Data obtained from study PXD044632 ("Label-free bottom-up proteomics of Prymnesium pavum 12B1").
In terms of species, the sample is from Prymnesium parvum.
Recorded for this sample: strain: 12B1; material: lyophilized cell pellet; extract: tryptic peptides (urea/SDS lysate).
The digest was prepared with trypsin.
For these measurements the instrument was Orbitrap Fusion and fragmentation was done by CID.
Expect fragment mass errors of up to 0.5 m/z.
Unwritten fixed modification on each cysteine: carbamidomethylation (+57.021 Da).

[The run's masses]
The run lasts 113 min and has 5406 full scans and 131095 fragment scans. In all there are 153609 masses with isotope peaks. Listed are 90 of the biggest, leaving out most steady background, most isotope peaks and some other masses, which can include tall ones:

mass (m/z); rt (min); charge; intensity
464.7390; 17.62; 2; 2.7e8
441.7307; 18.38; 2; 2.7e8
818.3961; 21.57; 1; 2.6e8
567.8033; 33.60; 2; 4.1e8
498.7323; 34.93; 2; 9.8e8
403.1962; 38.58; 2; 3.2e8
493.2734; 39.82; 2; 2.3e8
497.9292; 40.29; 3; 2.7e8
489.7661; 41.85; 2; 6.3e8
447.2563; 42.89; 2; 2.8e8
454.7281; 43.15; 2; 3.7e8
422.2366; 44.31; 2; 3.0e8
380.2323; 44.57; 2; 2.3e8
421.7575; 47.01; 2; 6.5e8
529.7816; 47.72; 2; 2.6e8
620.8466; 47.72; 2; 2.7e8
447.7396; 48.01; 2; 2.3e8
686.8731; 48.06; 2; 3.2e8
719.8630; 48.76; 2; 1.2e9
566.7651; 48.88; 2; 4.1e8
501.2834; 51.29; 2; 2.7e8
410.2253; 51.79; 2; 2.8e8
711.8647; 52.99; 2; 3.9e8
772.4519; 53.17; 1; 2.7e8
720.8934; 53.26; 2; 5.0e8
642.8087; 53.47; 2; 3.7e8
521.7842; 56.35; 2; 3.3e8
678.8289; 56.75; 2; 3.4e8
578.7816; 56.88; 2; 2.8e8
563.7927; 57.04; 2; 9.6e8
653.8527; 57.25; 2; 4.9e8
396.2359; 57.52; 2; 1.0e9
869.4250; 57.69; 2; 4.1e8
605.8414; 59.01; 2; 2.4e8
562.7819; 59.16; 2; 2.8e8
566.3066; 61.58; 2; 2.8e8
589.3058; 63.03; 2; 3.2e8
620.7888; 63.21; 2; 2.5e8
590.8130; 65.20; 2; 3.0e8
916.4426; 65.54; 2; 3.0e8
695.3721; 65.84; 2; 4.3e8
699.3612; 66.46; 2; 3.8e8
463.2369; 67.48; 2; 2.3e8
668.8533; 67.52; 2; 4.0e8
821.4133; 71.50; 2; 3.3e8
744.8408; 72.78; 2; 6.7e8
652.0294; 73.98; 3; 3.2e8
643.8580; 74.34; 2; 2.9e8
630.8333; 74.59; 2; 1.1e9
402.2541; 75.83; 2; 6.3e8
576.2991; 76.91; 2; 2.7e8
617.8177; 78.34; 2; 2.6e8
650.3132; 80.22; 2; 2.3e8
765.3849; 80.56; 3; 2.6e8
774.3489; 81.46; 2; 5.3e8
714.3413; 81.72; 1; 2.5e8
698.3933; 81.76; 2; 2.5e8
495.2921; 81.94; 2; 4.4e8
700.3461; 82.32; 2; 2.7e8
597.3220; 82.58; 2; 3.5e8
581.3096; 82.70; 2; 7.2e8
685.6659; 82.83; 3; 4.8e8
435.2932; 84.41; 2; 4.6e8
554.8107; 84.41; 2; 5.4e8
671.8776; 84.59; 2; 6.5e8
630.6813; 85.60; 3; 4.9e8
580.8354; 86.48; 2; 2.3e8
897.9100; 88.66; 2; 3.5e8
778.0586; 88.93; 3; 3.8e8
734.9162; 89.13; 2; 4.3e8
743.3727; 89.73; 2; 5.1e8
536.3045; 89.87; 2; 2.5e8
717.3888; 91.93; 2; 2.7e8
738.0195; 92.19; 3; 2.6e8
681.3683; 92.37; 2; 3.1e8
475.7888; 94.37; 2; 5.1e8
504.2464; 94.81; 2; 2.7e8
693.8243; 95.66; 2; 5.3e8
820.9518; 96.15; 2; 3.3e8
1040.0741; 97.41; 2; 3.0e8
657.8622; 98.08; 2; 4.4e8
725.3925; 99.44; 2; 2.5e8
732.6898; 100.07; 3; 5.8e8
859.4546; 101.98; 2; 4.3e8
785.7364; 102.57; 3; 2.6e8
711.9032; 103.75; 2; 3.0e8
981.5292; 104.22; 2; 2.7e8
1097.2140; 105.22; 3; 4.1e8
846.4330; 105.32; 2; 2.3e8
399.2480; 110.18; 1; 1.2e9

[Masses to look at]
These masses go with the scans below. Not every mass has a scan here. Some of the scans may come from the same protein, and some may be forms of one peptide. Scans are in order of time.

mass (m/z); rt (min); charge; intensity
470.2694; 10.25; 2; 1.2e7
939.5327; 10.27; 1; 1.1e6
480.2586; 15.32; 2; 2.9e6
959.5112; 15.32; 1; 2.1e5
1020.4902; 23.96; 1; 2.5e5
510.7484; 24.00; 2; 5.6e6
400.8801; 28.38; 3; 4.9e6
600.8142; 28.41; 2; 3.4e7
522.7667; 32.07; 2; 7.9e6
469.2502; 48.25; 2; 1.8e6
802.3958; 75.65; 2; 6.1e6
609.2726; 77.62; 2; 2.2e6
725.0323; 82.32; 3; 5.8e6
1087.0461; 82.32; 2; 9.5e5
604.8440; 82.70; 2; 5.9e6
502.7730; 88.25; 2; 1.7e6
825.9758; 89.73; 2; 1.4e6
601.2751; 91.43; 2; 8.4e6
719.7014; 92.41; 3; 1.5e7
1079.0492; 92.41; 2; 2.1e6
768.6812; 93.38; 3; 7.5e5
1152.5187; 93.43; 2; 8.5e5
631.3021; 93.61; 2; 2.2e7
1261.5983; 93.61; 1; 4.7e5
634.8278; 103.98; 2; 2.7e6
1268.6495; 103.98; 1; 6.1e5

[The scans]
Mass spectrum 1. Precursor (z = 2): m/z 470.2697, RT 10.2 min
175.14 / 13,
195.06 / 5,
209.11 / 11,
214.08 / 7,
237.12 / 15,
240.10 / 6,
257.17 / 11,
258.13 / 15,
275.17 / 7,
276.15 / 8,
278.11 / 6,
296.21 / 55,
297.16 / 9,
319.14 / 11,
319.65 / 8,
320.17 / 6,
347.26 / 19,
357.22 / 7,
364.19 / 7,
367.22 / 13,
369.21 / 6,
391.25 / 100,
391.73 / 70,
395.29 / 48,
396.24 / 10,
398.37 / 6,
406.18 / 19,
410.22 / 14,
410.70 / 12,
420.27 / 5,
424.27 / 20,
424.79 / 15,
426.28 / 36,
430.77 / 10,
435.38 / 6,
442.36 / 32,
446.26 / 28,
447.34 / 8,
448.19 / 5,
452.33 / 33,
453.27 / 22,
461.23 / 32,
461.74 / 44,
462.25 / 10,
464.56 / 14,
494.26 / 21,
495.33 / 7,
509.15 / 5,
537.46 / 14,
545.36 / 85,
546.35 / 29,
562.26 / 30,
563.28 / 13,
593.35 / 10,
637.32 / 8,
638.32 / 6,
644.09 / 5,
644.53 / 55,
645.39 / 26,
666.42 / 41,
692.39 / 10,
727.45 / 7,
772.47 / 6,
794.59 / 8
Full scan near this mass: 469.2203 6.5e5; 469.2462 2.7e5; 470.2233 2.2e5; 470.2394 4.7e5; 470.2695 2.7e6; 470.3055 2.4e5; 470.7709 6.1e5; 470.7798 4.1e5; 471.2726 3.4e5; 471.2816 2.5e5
Fragment ions:
- y1+ +R, 175.14
- y2+ +T, 276.15
- y3+ +A, 347.26
- y4+ +V, 446.26
- y5+ +V, 545.36
- y6+ +V, 644.53
- y7++ +H, 391.25
- b3+ +TGH, 296.21
- b4+ +V, 395.29
- b5+ +V, 494.26
- b6+ +V, 593.35
- b3-H2O+, 278.11
- a4+, 367.22
- prec-H2O++, 461.74
- b4+ M+1, 396.24
- y4+ M+1, 447.34
- b5+ M+1, 495.33
- y5+ M+1, 546.35
- y6+ M+1, 645.39
Assignment: TGHVVVATR (prob. 99%)

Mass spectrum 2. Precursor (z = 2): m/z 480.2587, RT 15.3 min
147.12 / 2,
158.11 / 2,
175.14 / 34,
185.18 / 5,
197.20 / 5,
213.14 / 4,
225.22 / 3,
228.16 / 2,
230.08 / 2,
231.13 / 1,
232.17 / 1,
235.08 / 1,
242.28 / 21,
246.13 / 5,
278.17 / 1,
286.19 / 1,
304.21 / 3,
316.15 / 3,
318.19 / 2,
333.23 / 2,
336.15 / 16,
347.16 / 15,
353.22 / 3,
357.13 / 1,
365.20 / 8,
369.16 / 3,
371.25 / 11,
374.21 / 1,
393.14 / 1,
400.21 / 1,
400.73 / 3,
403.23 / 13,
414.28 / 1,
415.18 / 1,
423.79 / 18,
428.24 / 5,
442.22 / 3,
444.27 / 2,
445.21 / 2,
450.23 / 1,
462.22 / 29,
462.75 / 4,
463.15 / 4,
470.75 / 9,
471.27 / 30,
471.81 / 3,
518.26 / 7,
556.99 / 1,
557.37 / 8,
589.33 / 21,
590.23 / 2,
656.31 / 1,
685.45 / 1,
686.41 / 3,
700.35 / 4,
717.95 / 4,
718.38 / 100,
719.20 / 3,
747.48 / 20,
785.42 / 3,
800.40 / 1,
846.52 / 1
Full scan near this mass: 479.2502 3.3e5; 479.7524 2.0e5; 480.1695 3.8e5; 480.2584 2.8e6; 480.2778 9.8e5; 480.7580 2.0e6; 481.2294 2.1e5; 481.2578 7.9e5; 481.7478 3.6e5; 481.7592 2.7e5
Fragment ions:
- y1+ +R, 175.14
- y2+ +E, 304.21
- y3+ +V, 403.23
- y4+ +D, 518.26
- y5+ +A, 589.33
- y6+ +E, 718.38
- y7++ +K, 423.79
- b2+ +LK, 242.28
- b3+ +E, 371.25
- b4+ +A, 442.22
- b5+ +D, 557.37
- b7+ +VE, 785.42
- y1-NH3+, 158.11
- y6-H2O+, 700.35
- b2-NH3+, 225.22
- b3-H2O+, 353.22
- prec-H2O++, 471.27
- y5+ M+1, 590.23
- y6+ M+1, 719.20
Assignment: LKEADVER (prob. 99%)

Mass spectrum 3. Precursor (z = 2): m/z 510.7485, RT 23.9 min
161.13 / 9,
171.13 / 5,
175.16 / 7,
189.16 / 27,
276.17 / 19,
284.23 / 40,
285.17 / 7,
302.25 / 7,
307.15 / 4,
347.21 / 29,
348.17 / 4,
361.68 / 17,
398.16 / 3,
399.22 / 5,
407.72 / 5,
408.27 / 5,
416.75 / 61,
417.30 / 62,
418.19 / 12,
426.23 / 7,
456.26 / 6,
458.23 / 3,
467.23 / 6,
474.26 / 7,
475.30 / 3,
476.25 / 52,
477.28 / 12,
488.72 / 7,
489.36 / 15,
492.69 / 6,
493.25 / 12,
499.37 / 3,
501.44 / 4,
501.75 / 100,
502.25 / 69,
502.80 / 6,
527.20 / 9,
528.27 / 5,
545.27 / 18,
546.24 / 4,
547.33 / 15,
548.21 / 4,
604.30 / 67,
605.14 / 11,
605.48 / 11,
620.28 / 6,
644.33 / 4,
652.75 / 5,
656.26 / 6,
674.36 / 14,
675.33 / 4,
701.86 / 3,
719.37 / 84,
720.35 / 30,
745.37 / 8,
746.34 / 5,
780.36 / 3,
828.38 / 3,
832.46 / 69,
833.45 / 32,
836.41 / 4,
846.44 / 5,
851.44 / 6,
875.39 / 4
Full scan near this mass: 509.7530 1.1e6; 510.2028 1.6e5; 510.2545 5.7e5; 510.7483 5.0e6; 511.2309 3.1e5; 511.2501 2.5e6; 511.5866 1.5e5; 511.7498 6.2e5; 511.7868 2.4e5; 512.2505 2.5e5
Fragment ions:
- y1+ +R, 175.16
- y2+ +T, 276.17
- y3+ +A, 347.21
- y4+ +E, 476.25
- y5+ +A, 547.33
- y6+ +G, 604.30
- y7+ +D, 719.37
- y8+ +L, 832.46
- y8++, 416.75
- y9++ +T, 467.23
- b2+ +ST, 189.16
- b3+ +L, 302.25
- b4+ +D, 417.30
- b5+ +G, 474.26
- b6+ +A, 545.27
- b7+ +E, 674.36
- b8+ +A, 745.37
- b9+ +T, 846.44
- b2-H2O+, 171.13
- b3-H2O+, 284.23
- b4-H2O+, 399.22
- b5-H2O+, 456.26
- b6-H2O+, 527.20
- b7-H2O+, 656.26
- b9-H2O+, 828.38
- a2+, 161.13
- prec-H2O++, 501.75
- b4+ M+1, 418.19
- y4+ M+1, 477.28
- b6+ M+1, 546.24
- y5+ M+1, 548.21
- y6+ M+1, 605.14
- b7+ M+1, 675.33
- y7+ M+1, 720.35
- b8+ M+1, 746.34
- y8+ M+1, 833.45
Assignment: STLDGAEATR (prob. 99%)

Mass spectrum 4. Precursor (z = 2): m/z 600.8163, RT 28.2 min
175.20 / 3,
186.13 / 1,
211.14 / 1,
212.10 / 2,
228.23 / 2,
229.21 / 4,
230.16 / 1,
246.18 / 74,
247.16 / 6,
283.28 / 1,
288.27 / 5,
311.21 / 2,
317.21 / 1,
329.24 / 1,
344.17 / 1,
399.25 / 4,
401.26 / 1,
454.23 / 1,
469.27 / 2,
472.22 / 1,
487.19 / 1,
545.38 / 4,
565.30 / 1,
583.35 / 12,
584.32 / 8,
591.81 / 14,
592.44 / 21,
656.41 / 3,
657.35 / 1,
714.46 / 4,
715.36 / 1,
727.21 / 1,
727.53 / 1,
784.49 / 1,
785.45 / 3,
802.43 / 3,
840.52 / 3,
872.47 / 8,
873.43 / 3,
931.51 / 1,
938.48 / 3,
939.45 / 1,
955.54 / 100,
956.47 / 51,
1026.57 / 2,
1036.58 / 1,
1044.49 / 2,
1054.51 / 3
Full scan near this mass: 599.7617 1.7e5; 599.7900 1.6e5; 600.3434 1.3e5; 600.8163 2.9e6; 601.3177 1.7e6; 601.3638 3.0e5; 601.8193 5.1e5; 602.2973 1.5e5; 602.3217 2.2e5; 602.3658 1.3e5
Fragment ions:
- y1+ +R, 175.20
- y2+ +A, 246.18
- y5+ +AID, 545.38
- y7+ +QE, 802.43
- y9+ +LE, 1044.49
- b3+ +RLE, 399.25
- b7+, 840.52
- b8+ +D, 955.54
- y2-NH3+, 229.21
- y7-NH3+, 785.45
- b8-NH3+, 938.48
- prec-H2O++, 591.81
- b8-NH3+ M+1, 939.45
- b8+ M+1, 956.47
Assignment: RLEQEAIDAR (prob. 98%)

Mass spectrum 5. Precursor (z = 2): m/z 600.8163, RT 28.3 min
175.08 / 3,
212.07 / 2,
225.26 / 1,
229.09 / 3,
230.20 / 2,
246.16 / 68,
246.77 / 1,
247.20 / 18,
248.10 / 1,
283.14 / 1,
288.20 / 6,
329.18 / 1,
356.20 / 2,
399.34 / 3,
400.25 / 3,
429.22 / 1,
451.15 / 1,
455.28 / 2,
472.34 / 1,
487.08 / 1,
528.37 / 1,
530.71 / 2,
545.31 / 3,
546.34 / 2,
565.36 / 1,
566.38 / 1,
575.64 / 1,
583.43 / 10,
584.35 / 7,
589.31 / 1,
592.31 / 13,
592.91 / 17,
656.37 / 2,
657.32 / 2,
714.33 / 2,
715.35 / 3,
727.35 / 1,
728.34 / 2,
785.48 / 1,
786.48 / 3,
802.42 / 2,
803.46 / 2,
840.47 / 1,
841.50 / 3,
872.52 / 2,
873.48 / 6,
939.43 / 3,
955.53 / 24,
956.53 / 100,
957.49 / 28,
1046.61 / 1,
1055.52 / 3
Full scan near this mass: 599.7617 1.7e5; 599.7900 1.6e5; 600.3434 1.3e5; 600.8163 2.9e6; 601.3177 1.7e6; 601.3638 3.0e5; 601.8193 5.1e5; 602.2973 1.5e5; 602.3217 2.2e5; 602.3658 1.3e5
Same precursor as scan 4 and at about the same time. Recurring here: scan 4's b3+, b7+, b8+, y1+, y2+ and y5+.
Fragment ions:
- y1+ +R, 175.08
- y2+ +A, 246.16
- y5+ +AID, 545.31
- b3+ +RLE, 399.34
- b6+ +QEA, 727.35
- b7+ +I, 840.47
- b8+ +D, 955.53
- y2-NH3+, 229.09
- y6-NH3+, 657.32
Assignment: RLEQEAIDAR (prob. 90%)

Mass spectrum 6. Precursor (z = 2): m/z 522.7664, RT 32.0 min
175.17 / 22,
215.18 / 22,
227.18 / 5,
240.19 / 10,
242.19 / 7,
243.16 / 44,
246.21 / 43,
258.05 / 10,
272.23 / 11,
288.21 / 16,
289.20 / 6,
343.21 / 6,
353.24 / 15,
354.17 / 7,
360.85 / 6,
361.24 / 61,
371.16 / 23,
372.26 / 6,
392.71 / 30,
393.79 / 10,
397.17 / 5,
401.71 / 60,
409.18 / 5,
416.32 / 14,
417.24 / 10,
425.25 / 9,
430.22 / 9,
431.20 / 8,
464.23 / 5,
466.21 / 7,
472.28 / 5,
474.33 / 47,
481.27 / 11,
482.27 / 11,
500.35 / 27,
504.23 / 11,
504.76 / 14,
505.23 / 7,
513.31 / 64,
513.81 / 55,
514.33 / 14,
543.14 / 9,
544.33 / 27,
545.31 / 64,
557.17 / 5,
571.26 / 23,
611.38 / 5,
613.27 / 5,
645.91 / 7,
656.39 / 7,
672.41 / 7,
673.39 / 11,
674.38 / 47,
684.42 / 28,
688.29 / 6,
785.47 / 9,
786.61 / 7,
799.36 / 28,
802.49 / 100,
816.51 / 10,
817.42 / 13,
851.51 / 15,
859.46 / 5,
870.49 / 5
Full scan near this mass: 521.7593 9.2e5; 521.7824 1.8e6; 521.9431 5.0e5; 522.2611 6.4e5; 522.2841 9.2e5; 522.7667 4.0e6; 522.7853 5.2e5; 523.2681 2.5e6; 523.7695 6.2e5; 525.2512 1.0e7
Against scan 4, the neutral mass is about 156.10 Da lighter. The peaks in common include that scan's y1+, y2+, y5+ and y7+. Shifted by that mass: that scan's b3+ to 243.16 (b2+ here), b7+ to 684.42 (b6+ here), b8+ to 799.36 (b7+ here).
Fragment ions:
- y1+ +R, 175.17
- y2+ +A, 246.21
- y3+ +D, 361.24
- y4+ +I, 474.33
- y5+ +A, 545.31
- y6+ +E, 674.38
- y7+ +Q, 802.49
- y7++, 401.71
- y8++ +E, 466.21
- b2+ +LE, 243.16
- b3+ +Q, 371.16
- b4+ +E, 500.35
- b5+ +A, 571.26
- b6+ +I, 684.42
- b7+ +D, 799.36
- b8+ +A, 870.49
- y7-NH3+, 785.47
- b3-H2O+, 353.24
- a2+, 215.18
- a4+, 472.28
- prec-H2O++, 513.31
- b3+ M+1, 372.26
Assignment: LEQEAIDAR (prob. 99%)

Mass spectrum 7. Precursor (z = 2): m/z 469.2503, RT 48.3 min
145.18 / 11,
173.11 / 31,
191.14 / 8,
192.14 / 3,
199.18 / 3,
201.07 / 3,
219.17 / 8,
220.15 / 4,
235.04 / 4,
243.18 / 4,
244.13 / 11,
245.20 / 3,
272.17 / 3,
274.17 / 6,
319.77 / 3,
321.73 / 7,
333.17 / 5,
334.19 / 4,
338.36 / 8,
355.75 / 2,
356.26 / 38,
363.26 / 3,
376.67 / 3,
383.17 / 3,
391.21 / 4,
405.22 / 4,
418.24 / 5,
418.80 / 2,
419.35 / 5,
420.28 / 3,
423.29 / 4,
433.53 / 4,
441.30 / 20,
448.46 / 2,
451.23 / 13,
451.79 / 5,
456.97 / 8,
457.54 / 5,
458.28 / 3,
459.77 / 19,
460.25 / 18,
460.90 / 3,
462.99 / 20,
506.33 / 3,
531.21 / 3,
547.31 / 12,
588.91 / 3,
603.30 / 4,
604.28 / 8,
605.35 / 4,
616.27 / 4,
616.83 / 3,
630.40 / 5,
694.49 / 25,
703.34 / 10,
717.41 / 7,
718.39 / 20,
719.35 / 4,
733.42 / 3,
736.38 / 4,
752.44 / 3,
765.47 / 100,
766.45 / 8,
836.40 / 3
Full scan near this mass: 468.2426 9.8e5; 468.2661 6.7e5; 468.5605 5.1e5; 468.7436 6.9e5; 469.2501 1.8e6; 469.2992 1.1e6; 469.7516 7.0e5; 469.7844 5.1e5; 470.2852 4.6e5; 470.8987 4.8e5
Fragment ions:
- y5+, 547.31
- y6+ +F, 694.49
- y7+ +A, 765.47
- y8+ +A, 836.40
- b2+ +TA, 173.11
- b3+ +A, 244.13
- b4+ +F, 391.21
- b5+ +D, 506.33
- a2+, 145.18
- a4+, 363.26
- prec-H2O++, 460.25
- y7+ M+1, 766.45
Assignment: TAAFDSVVK (prob. 95%)

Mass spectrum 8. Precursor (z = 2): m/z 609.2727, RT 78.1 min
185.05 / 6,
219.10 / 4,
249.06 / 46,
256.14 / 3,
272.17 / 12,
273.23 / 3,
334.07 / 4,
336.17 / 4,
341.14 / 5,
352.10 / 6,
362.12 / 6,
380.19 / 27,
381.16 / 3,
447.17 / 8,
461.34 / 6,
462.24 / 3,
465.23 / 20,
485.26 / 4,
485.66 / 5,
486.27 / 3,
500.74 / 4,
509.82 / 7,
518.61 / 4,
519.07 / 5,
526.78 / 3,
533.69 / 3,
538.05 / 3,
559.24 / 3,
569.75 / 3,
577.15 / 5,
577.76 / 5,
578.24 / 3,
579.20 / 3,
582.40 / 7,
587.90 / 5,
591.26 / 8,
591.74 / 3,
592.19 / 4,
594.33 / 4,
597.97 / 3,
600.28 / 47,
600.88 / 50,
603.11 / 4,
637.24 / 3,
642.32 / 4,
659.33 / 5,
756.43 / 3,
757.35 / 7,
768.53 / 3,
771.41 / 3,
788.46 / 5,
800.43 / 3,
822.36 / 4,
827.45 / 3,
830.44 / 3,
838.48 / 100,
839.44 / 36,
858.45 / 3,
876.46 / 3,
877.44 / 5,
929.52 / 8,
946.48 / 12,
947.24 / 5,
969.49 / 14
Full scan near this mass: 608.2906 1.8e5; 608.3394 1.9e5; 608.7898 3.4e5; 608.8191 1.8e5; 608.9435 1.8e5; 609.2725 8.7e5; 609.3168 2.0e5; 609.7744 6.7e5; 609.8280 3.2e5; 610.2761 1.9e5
Fragment ions:
- y4+, 447.17
- y5+ +F, 594.33
- y7+ +PF, 838.48
- y8+ +M, 969.49
- y8++, 485.26
- b2+ +M(+15.99)T, 249.06
- b3+ +M, 380.19
- b6+ +PFF, 771.41
- b7+ +S, 858.45
- b3-H2O+, 362.12
- a3+, 352.10
- prec-H2O++, 600.28
- b3+ M+1, 381.16
- y7+ M+1, 839.44
Assignment: M(+15.99)TMPFFSNAR (prob. 98%)

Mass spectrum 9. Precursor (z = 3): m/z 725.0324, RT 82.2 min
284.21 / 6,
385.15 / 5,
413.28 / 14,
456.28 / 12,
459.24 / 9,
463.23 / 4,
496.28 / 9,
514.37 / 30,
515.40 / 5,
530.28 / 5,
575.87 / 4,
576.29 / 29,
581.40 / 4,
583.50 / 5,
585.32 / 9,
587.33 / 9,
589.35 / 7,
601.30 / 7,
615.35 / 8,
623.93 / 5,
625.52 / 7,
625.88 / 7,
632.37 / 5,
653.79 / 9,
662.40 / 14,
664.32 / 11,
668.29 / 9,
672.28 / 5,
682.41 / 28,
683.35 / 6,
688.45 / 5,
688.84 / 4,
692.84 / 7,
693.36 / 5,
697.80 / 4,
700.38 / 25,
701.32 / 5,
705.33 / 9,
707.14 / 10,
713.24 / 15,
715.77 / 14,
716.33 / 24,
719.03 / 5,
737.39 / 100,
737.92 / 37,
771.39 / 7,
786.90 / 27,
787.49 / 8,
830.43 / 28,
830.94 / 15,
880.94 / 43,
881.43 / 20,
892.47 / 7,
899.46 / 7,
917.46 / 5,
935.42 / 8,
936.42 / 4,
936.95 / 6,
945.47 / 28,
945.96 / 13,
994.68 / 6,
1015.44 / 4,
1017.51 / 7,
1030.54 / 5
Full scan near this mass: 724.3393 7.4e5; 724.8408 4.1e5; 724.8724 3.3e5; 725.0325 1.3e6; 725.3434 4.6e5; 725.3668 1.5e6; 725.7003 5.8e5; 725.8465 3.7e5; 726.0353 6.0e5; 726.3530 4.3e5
Fragment ions:
- y5+, 459.24
- y6+ +A, 530.28
- y7+ +G, 587.33
- y8+ +T, 688.45
- y10+ +GF, 892.47
- y14++, 688.84
- y15++ +P, 737.39
- y16++ +V, 786.90
- y17++ +S, 830.43
- y18++ +T, 880.94
- y19++ +E, 945.47
- y21++ +GL, 1030.54
- b3+ +LGL, 284.21
- b4+ +E, 413.28
- b5+ +T, 514.37
- b6+ +S, 601.30
- b7+ +V, 700.38
- b19++, 935.42
- b5-H2O+, 496.28
- b7-H2O+, 682.41
- b5+ M+1, 515.40
- b7-H2O+ M+1, 683.35
- b7+ M+1, 701.32
Assignment: LGLETSVPSLHM(+15.99)GFTGAPGTGK (prob. 98%)

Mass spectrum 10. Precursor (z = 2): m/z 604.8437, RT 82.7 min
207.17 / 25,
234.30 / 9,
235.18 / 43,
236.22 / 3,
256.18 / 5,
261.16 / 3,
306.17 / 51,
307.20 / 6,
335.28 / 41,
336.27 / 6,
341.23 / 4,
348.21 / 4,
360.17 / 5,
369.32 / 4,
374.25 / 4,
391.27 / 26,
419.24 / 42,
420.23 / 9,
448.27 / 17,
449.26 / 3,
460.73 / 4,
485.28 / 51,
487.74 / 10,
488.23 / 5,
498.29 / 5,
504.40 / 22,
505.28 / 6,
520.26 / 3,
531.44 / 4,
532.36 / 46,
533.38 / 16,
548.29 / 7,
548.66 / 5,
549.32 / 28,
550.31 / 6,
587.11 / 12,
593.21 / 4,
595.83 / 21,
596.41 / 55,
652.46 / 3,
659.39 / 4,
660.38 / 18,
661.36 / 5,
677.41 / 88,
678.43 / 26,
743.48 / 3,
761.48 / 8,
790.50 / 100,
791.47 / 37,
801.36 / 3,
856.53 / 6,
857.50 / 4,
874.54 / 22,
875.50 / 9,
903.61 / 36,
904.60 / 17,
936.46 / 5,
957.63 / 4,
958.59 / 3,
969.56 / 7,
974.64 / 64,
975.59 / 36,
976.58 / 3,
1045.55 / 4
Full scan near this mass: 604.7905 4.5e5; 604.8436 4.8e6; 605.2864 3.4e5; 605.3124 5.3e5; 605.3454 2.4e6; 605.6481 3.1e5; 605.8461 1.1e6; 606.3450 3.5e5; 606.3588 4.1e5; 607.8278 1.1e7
Fragment ions:
- y2+ +SK, 234.30
- y3+ +T, 335.28
- y4+ +L, 448.27
- y5+ +T, 549.32
- y6+ +Q, 677.41
- y7+ +I, 790.50
- y8+ +L, 903.61
- y9+ +A, 974.64
- y9++, 487.74
- b2+ +YA, 235.18
- b3+ +A, 306.17
- b4+ +L, 419.24
- b5+ +I, 532.36
- b6+ +Q, 660.38
- b7+ +T, 761.48
- b8+ +L, 874.54
- y5-H2O+, 531.44
- y6-H2O+, 659.39
- b7-H2O+, 743.48
- b8-H2O+, 856.53
- b10-NH3+, 1045.55
- a2+, 207.17
- a4+, 391.27
- a5+, 504.40
- prec-H2O++, 595.83
- b4+ M+1, 420.23
- y4+ M+1, 449.26
- b5+ M+1, 533.38
- y5+ M+1, 550.31
- b6+ M+1, 661.36
- y6+ M+1, 678.43
- y7+ M+1, 791.47
- b8+ M+1, 875.50
- y8+ M+1, 904.60
Assignment: YAALIQTLTSK (prob. 99%)

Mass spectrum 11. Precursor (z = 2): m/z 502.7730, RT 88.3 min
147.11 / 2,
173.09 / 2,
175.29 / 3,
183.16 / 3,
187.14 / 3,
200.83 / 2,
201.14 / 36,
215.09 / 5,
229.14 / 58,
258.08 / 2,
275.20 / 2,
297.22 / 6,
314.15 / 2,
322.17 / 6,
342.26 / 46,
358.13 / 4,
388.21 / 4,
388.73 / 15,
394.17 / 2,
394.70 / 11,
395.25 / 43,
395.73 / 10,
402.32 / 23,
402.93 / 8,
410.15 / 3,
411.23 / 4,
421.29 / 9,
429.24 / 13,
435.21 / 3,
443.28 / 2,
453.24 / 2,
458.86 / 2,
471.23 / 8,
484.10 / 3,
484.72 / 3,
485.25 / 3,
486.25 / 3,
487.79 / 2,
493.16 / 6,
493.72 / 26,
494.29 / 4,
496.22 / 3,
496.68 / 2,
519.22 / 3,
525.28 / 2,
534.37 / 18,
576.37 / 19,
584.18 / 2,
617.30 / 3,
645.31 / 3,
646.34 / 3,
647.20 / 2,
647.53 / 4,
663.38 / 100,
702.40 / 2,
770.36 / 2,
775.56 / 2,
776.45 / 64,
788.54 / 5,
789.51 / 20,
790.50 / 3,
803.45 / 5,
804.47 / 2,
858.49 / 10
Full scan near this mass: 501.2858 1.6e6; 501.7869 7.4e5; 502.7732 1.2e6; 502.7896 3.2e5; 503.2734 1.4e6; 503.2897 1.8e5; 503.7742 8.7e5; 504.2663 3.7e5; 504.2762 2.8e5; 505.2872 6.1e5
Fragment ions:
- y1+ +K, 147.11
- y2+ +Q, 275.20
- y3+ +L, 388.21
- y5+ +GM, 576.37
- y6+ +S, 663.38
- y7+ +I, 776.45
- y7++, 388.73
- b2+ +DL, 229.14
- b3+ +I, 342.26
- b4+ +S, 429.24
- b5+ +G, 486.25
- b6+ +M, 617.30
- b8+ +LQ, 858.49
- y6-H2O+, 645.31
- y6-NH3+, 646.34
- b4-H2O+, 411.23
- a2+, 201.14
- a3+, 314.15
- a7+, 702.40
- prec-H2O++, 493.72
Assignment: DLISGMLQK (prob. 99%)

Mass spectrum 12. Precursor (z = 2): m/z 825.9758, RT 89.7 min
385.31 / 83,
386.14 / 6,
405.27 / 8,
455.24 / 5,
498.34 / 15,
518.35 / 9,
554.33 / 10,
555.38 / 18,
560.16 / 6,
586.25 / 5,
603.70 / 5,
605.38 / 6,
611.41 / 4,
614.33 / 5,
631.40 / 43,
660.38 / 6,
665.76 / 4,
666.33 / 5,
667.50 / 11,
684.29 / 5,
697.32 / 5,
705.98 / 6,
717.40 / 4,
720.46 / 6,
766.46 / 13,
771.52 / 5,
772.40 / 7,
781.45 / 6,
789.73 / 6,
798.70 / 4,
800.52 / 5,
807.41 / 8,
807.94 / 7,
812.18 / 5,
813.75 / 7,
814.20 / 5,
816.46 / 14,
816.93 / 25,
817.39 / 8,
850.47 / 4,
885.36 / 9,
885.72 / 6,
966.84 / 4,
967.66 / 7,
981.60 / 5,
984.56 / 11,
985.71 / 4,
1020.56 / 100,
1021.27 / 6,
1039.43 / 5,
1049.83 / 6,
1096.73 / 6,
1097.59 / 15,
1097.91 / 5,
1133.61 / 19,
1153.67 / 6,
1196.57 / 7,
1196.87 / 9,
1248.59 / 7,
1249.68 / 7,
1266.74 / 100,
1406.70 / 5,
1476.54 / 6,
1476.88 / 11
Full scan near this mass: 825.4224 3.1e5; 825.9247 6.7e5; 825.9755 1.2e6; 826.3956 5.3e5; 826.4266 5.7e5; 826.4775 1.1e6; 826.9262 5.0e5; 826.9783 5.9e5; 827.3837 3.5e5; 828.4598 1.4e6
Fragment ions:
- y3+ +PIR, 385.31
- y4+ +I, 498.34
- y5+ +G, 555.38
- y7+ +SE, 771.52
- y8+ +N, 885.36
- y9+ +V, 984.56
- y10+ +I, 1097.59
- y11+ +V, 1196.87
- b5+, 455.24
- b6+ +V, 554.33
- b7+ +I, 667.50
- b8+ +V, 766.46
- b10+ +NS, 967.66
- b11+ +E, 1096.73
- b12+ +G, 1153.67
- b13+ +I, 1266.74
- b15+ +PI, 1476.88
- y6-H2O+, 666.33
- b13-NH3+, 1249.68
- prec-H2O++, 816.93
- y3+ M+1, 386.14
- y9+ M+1, 985.71
Assignment: GVQGIVIVNSEGIPIR (prob. 99%)

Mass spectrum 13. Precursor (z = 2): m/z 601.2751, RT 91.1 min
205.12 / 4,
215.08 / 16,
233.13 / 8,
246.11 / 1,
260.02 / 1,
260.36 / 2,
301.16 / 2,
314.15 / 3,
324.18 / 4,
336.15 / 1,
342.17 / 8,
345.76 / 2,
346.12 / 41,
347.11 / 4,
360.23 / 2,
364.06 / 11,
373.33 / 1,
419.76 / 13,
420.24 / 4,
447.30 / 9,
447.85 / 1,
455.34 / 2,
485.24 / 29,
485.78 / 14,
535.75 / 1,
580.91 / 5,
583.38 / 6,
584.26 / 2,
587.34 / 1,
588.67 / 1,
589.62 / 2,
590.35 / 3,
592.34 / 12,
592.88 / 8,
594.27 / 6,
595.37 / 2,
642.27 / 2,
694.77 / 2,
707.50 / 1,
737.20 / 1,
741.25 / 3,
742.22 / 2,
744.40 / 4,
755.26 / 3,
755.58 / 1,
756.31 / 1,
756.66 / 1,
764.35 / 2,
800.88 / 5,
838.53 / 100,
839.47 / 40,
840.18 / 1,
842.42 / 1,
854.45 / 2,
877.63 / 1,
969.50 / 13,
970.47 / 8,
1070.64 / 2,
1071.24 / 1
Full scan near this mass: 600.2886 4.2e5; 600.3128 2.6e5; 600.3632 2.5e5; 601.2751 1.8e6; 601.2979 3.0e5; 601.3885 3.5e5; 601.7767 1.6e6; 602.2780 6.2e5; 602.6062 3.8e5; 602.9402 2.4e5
Against scan 8, the neutral mass is about 16.00 Da lighter. The peaks in common include that scan's y4+, y5+, y7+, y8+ and y8++. Shifted by that mass: that scan's b2+ to 233.13, b3+ to 364.06, b6+ to 755.26.
Fragment ions:
- y3+ +NAR, 360.23
- y4+ +S, 447.30
- y5+ +F, 594.27
- y6+ +F, 741.25
- y7+ +P, 838.53
- y7++, 419.76
- y8+ +M, 969.50
- y8++, 485.24
- y9+ +T, 1070.64
- b2+ +MT, 233.13
- b3+ +M, 364.06
- b6+ +PFF, 755.26
- y3-H2O+, 342.17
- b2-H2O+, 215.08
- b3-H2O+, 346.12
- b5-H2O+, 590.35
- a2+, 205.12
- prec-H2O++, 592.34
- y5+ M+1, 595.37
- y6+ M+1, 742.22
- y7+ M+1, 839.47
- y8+ M+1, 970.47
Assignment: MTMPFFSNAR (prob. 99%)

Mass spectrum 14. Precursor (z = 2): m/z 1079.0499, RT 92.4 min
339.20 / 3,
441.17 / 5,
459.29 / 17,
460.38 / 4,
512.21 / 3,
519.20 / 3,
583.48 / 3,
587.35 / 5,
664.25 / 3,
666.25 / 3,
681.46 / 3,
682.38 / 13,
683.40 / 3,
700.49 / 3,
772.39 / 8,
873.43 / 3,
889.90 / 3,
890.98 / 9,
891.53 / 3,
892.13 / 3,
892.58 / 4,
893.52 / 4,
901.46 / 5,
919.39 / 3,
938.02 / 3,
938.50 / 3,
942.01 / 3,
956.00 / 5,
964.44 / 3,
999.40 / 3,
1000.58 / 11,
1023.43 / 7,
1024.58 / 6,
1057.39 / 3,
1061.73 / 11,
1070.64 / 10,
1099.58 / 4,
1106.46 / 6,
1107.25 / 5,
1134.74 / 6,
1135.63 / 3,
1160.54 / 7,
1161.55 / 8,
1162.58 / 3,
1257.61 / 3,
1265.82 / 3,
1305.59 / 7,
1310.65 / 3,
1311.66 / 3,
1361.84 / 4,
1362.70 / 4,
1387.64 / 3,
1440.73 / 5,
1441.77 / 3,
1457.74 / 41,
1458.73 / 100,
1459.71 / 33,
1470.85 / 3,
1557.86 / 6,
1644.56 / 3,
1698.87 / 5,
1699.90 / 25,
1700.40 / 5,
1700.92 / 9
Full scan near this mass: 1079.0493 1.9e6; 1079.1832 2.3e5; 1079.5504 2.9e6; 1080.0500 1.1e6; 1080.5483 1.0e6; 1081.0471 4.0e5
Relative to scan 9, this peptide measures about 15.99 Da lighter. Shared peaks include scan 9's b7+, y5+, y7+ and y10+.
Fragment ions:
- y5+, 459.29
- y7+ +GA, 587.35
- y10+ +GFT, 892.58
- y11+ +M, 1023.43
- y12+ +H, 1160.54
- y15+ +PSL, 1457.74
- b7+, 700.49
- b11+, 1134.74
- b12+ +M, 1265.82
- b17+, 1698.87
- y5-H2O+, 441.17
- y15-NH3+, 1440.73
- b7-H2O+, 682.38
- y5+ M+1, 460.38
- b11+ M+1, 1135.63
Assignment: LGLETSVPSLHMGFTGAPGTGK (prob. 90%)

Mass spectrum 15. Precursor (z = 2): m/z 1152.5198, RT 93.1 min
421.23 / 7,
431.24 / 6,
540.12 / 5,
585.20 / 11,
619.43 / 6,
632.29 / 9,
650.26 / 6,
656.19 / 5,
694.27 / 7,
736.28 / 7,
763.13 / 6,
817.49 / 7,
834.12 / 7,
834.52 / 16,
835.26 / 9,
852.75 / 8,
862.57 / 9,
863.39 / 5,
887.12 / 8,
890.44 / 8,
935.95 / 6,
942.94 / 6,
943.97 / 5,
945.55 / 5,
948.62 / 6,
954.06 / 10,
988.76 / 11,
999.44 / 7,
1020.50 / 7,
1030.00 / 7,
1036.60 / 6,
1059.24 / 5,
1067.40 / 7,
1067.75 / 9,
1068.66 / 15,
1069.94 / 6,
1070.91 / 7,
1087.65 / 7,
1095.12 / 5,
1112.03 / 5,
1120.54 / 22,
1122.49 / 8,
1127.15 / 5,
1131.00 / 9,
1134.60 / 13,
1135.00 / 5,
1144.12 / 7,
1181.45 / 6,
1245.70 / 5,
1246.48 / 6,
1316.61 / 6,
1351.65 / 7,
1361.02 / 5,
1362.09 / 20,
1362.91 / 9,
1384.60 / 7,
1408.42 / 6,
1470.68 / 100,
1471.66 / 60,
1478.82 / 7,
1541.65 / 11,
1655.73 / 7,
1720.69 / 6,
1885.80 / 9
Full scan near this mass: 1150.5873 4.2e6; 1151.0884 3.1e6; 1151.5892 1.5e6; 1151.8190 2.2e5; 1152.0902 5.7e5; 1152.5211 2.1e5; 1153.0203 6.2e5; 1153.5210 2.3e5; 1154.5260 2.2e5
Fragment ions:
- y4+, 585.20
- y5+ +A, 656.19
- y10+, 1245.70
- y11+ +A, 1316.61
- y13+ +PG, 1470.68
- y14+ +A, 1541.65
- b5+, 650.26
- b7+ +LA, 834.52
- b9+ +PG, 988.76
- b5-H2O+, 632.29
- y13+ M+1, 1471.66
Assignment: ELEYDLAPGAEEAM(+15.99)LAYM(+15.99)QK (prob. 90%)

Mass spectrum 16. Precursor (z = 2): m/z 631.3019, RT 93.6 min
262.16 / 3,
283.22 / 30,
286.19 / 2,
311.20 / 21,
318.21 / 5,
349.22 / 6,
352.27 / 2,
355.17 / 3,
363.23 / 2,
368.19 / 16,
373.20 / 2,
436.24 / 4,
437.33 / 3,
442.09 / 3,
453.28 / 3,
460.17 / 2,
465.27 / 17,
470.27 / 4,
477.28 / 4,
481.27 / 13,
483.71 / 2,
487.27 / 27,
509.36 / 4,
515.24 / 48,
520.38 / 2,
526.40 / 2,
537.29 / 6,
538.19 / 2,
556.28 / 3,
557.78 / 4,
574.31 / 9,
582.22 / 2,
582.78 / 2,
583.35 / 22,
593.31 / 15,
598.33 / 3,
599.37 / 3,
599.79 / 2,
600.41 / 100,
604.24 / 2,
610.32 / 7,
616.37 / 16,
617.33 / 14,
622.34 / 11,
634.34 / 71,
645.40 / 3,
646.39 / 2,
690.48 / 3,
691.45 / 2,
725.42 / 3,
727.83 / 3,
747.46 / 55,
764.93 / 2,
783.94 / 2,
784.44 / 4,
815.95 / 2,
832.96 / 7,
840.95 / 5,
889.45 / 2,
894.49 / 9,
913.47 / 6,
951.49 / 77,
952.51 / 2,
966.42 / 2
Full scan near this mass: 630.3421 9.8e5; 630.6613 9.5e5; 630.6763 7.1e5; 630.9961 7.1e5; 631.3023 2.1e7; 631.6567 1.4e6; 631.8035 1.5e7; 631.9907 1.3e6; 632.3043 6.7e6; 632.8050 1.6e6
Fragment ions:
- y2+ +SR, 262.16
- y3+ +S, 349.22
- y5+ +GM, 537.29
- y6+ +P, 634.34
- y7+ +I, 747.46
- y8+ +F, 894.49
- y9+ +G, 951.49
- y10++ +Y, 557.78
- b2+ +FY, 311.20
- b3+ +G, 368.19
- b4+ +F, 515.24
- b6+ +IP, 725.42
- b8+ +GM, 913.47
- y6-H2O+, 616.37
- b5-H2O+, 610.32
- a2+, 283.22
- a4+, 487.27
- prec-H2O++, 622.34
- y5+ M+1, 538.19
- y9+ M+1, 952.51
Assignment: FYGFIPGMSSR (prob. 99%)

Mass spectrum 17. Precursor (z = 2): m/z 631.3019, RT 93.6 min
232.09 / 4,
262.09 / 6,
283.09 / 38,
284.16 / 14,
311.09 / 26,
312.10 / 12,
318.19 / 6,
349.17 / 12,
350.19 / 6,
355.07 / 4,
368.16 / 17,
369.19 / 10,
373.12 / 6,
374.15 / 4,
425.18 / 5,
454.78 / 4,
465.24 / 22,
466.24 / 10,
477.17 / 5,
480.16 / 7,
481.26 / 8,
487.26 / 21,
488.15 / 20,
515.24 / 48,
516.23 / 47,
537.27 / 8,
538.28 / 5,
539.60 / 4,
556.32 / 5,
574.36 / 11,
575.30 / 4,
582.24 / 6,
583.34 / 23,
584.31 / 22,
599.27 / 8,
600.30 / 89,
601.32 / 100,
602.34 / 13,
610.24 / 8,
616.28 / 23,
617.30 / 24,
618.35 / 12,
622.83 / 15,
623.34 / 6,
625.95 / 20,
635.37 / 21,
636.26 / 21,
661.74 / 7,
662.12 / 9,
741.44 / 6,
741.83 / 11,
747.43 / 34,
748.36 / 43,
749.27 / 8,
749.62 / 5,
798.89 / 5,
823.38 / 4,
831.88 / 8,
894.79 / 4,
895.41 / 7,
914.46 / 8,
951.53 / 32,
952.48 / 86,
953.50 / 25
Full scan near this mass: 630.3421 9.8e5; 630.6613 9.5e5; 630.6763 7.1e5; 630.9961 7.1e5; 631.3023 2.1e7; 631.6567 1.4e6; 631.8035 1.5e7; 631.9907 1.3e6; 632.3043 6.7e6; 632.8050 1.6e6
The same precursor as scan 16 and at about the same time. Recurring here: that scan's b2+, b3+, b4+, y2+, y3+, y5+, y7+ and y9+.
Fragment ions:
- y2+ +SR, 262.09
- y3+ +S, 349.17
- y4+ +M, 480.16
- y5+ +G, 537.27
- y7+ +IP, 747.43
- y9+ +GF, 951.53
- b2+ +FY, 311.09
- b3+ +G, 368.16
- b4+ +F, 515.24
- y6-H2O+, 616.28
- y6-NH3+, 617.30
- b5-H2O+, 610.24
- b8-H2O+, 895.41
- a2+, 283.09
- a4+, 487.26
- y6-NH3+ M+1, 618.35
Assignment: FYGFIPGMSSR (prob. 99%)

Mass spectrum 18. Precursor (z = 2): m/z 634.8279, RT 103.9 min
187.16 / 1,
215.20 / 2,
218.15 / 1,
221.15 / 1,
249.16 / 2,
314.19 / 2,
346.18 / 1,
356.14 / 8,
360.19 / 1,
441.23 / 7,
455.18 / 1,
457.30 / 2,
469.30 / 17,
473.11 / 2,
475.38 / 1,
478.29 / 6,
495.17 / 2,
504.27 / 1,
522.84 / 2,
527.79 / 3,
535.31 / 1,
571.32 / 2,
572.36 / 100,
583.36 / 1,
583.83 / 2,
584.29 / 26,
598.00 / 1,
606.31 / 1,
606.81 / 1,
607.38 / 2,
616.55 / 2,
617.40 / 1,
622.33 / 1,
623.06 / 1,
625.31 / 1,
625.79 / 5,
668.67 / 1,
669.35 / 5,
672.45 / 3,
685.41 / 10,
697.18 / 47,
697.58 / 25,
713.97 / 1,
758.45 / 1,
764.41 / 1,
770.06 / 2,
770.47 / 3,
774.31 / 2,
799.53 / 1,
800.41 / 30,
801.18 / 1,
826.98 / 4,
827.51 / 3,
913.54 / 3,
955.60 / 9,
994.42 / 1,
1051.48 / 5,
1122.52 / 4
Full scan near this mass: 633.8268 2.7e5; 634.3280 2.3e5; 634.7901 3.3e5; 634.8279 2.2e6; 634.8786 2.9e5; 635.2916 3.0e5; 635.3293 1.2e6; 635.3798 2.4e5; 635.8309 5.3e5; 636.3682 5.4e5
Fragment ions:
- y5+, 572.36
- y6+ +I, 685.41
- y7+ +D, 800.41
- y8+ +I, 913.54
- y9++ +M, 522.84
- b3+ +(-17.03)-QLM, 356.14
- b4+ +I, 469.30
- b5+ +D, 584.29
- b6+ +I, 697.18
- b10+, 1122.52
- a4+, 441.23
- a6+, 669.35
- prec-H2O++, 625.79
Assignment: (-17.03)-QLMIDIPEAQK (prob. 99%)

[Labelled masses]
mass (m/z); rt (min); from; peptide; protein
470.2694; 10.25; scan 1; TGHVVVATR; AAA+ ATPase domain-containing protein (A0AB34J2D3)
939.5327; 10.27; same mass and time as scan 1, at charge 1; TGHVVVATR; AAA+ ATPase domain-containing protein (A0AB34J2D3)
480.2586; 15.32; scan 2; LKEADVER; AAA+ ATPase domain-containing protein (A0AB34J2D3)
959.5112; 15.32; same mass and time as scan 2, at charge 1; LKEADVER; AAA+ ATPase domain-containing protein (A0AB34J2D3)
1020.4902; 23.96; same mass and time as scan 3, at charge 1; STLDGAEATR; Dynein light chain roadblock (A0AB34J6V7)
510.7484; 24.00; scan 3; STLDGAEATR; Dynein light chain roadblock (A0AB34J6V7)
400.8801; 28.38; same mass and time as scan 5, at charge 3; RLEQEAIDAR; AAA+ ATPase domain-containing protein (A0AB34J2D3)
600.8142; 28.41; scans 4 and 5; RLEQEAIDAR; AAA+ ATPase domain-containing protein (A0AB34J2D3)
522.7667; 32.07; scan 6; LEQEAIDAR; AAA+ ATPase domain-containing protein (A0AB34J2D3)
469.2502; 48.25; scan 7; TAAFDSVVK; non-specific serine/threonine protein kinase (A0AB34IN07)
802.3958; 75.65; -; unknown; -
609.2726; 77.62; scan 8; M(+15.99)TMPFFSNAR; AAA+ ATPase domain-containing protein (A0AB34J2D3)
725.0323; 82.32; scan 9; LGLETSVPSLHM(+15.99)GFTGAPGTGK; AAA+ ATPase domain-containing protein (A0AB34J2D3)
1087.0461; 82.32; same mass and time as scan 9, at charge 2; LGLETSVPSLHM(+15.99)GFTGAPGTGK; AAA+ ATPase domain-containing protein (A0AB34J2D3)
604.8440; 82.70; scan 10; YAALIQTLTSK; Dynein light chain roadblock (A0AB34J6V7)
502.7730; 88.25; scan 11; DLISGMLQK; non-specific serine/threonine protein kinase (A0AB34IN07)
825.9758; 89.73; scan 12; GVQGIVIVNSEGIPIR; Dynein light chain roadblock (A0AB34J6V7)
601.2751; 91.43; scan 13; MTMPFFSNAR; AAA+ ATPase domain-containing protein (A0AB34J2D3)
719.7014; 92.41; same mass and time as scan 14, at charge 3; LGLETSVPSLHMGFTGAPGTGK; AAA+ ATPase domain-containing protein (A0AB34J2D3)
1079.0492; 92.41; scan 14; LGLETSVPSLHMGFTGAPGTGK; AAA+ ATPase domain-containing protein (A0AB34J2D3)
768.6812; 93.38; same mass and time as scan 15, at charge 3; ELEYDLAPGAEEAM(+15.99)LAYM(+15.99)QK; AAA+ ATPase domain-containing protein (A0AB34J2D3)
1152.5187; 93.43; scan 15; ELEYDLAPGAEEAM(+15.99)LAYM(+15.99)QK; AAA+ ATPase domain-containing protein (A0AB34J2D3)
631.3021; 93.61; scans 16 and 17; FYGFIPGMSSR; AAA+ ATPase domain-containing protein (A0AB34J2D3)
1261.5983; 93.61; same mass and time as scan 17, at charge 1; FYGFIPGMSSR; AAA+ ATPase domain-containing protein (A0AB34J2D3)
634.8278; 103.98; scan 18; (-17.03)-QLMIDIPEAQK; AAA+ ATPase domain-containing protein (A0AB34J2D3)
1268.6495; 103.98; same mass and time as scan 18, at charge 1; (-17.03)-QLMIDIPEAQK; AAA+ ATPase domain-containing protein (A0AB34J2D3)

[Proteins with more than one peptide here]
- Scans 1, 2, 4, 5, 6, 8, 9, 13, 14, 15, 16, 17 and 18: 9 peptides of AAA+ ATPase domain-containing protein (AB1Y20_006313, A0AB34J2D3). These scans cover residues 68-85, 101-111, 161-182, 201-209, 286-296, 321-340 and 342-351 of its 413 residues.
- Scans 3, 10 and 12: 3 peptides of Dynein light chain roadblock (AB1Y20_003517, A0AB34J6V7). These scans cover residues 16-52 of its 98 residues.
- Scans 7 and 11: 2 peptides of non-specific serine/threonine protein kinase (AB1Y20_013329, A0AB34IN07). These scans cover residues 99-107 and 431-439 of its 526 residues.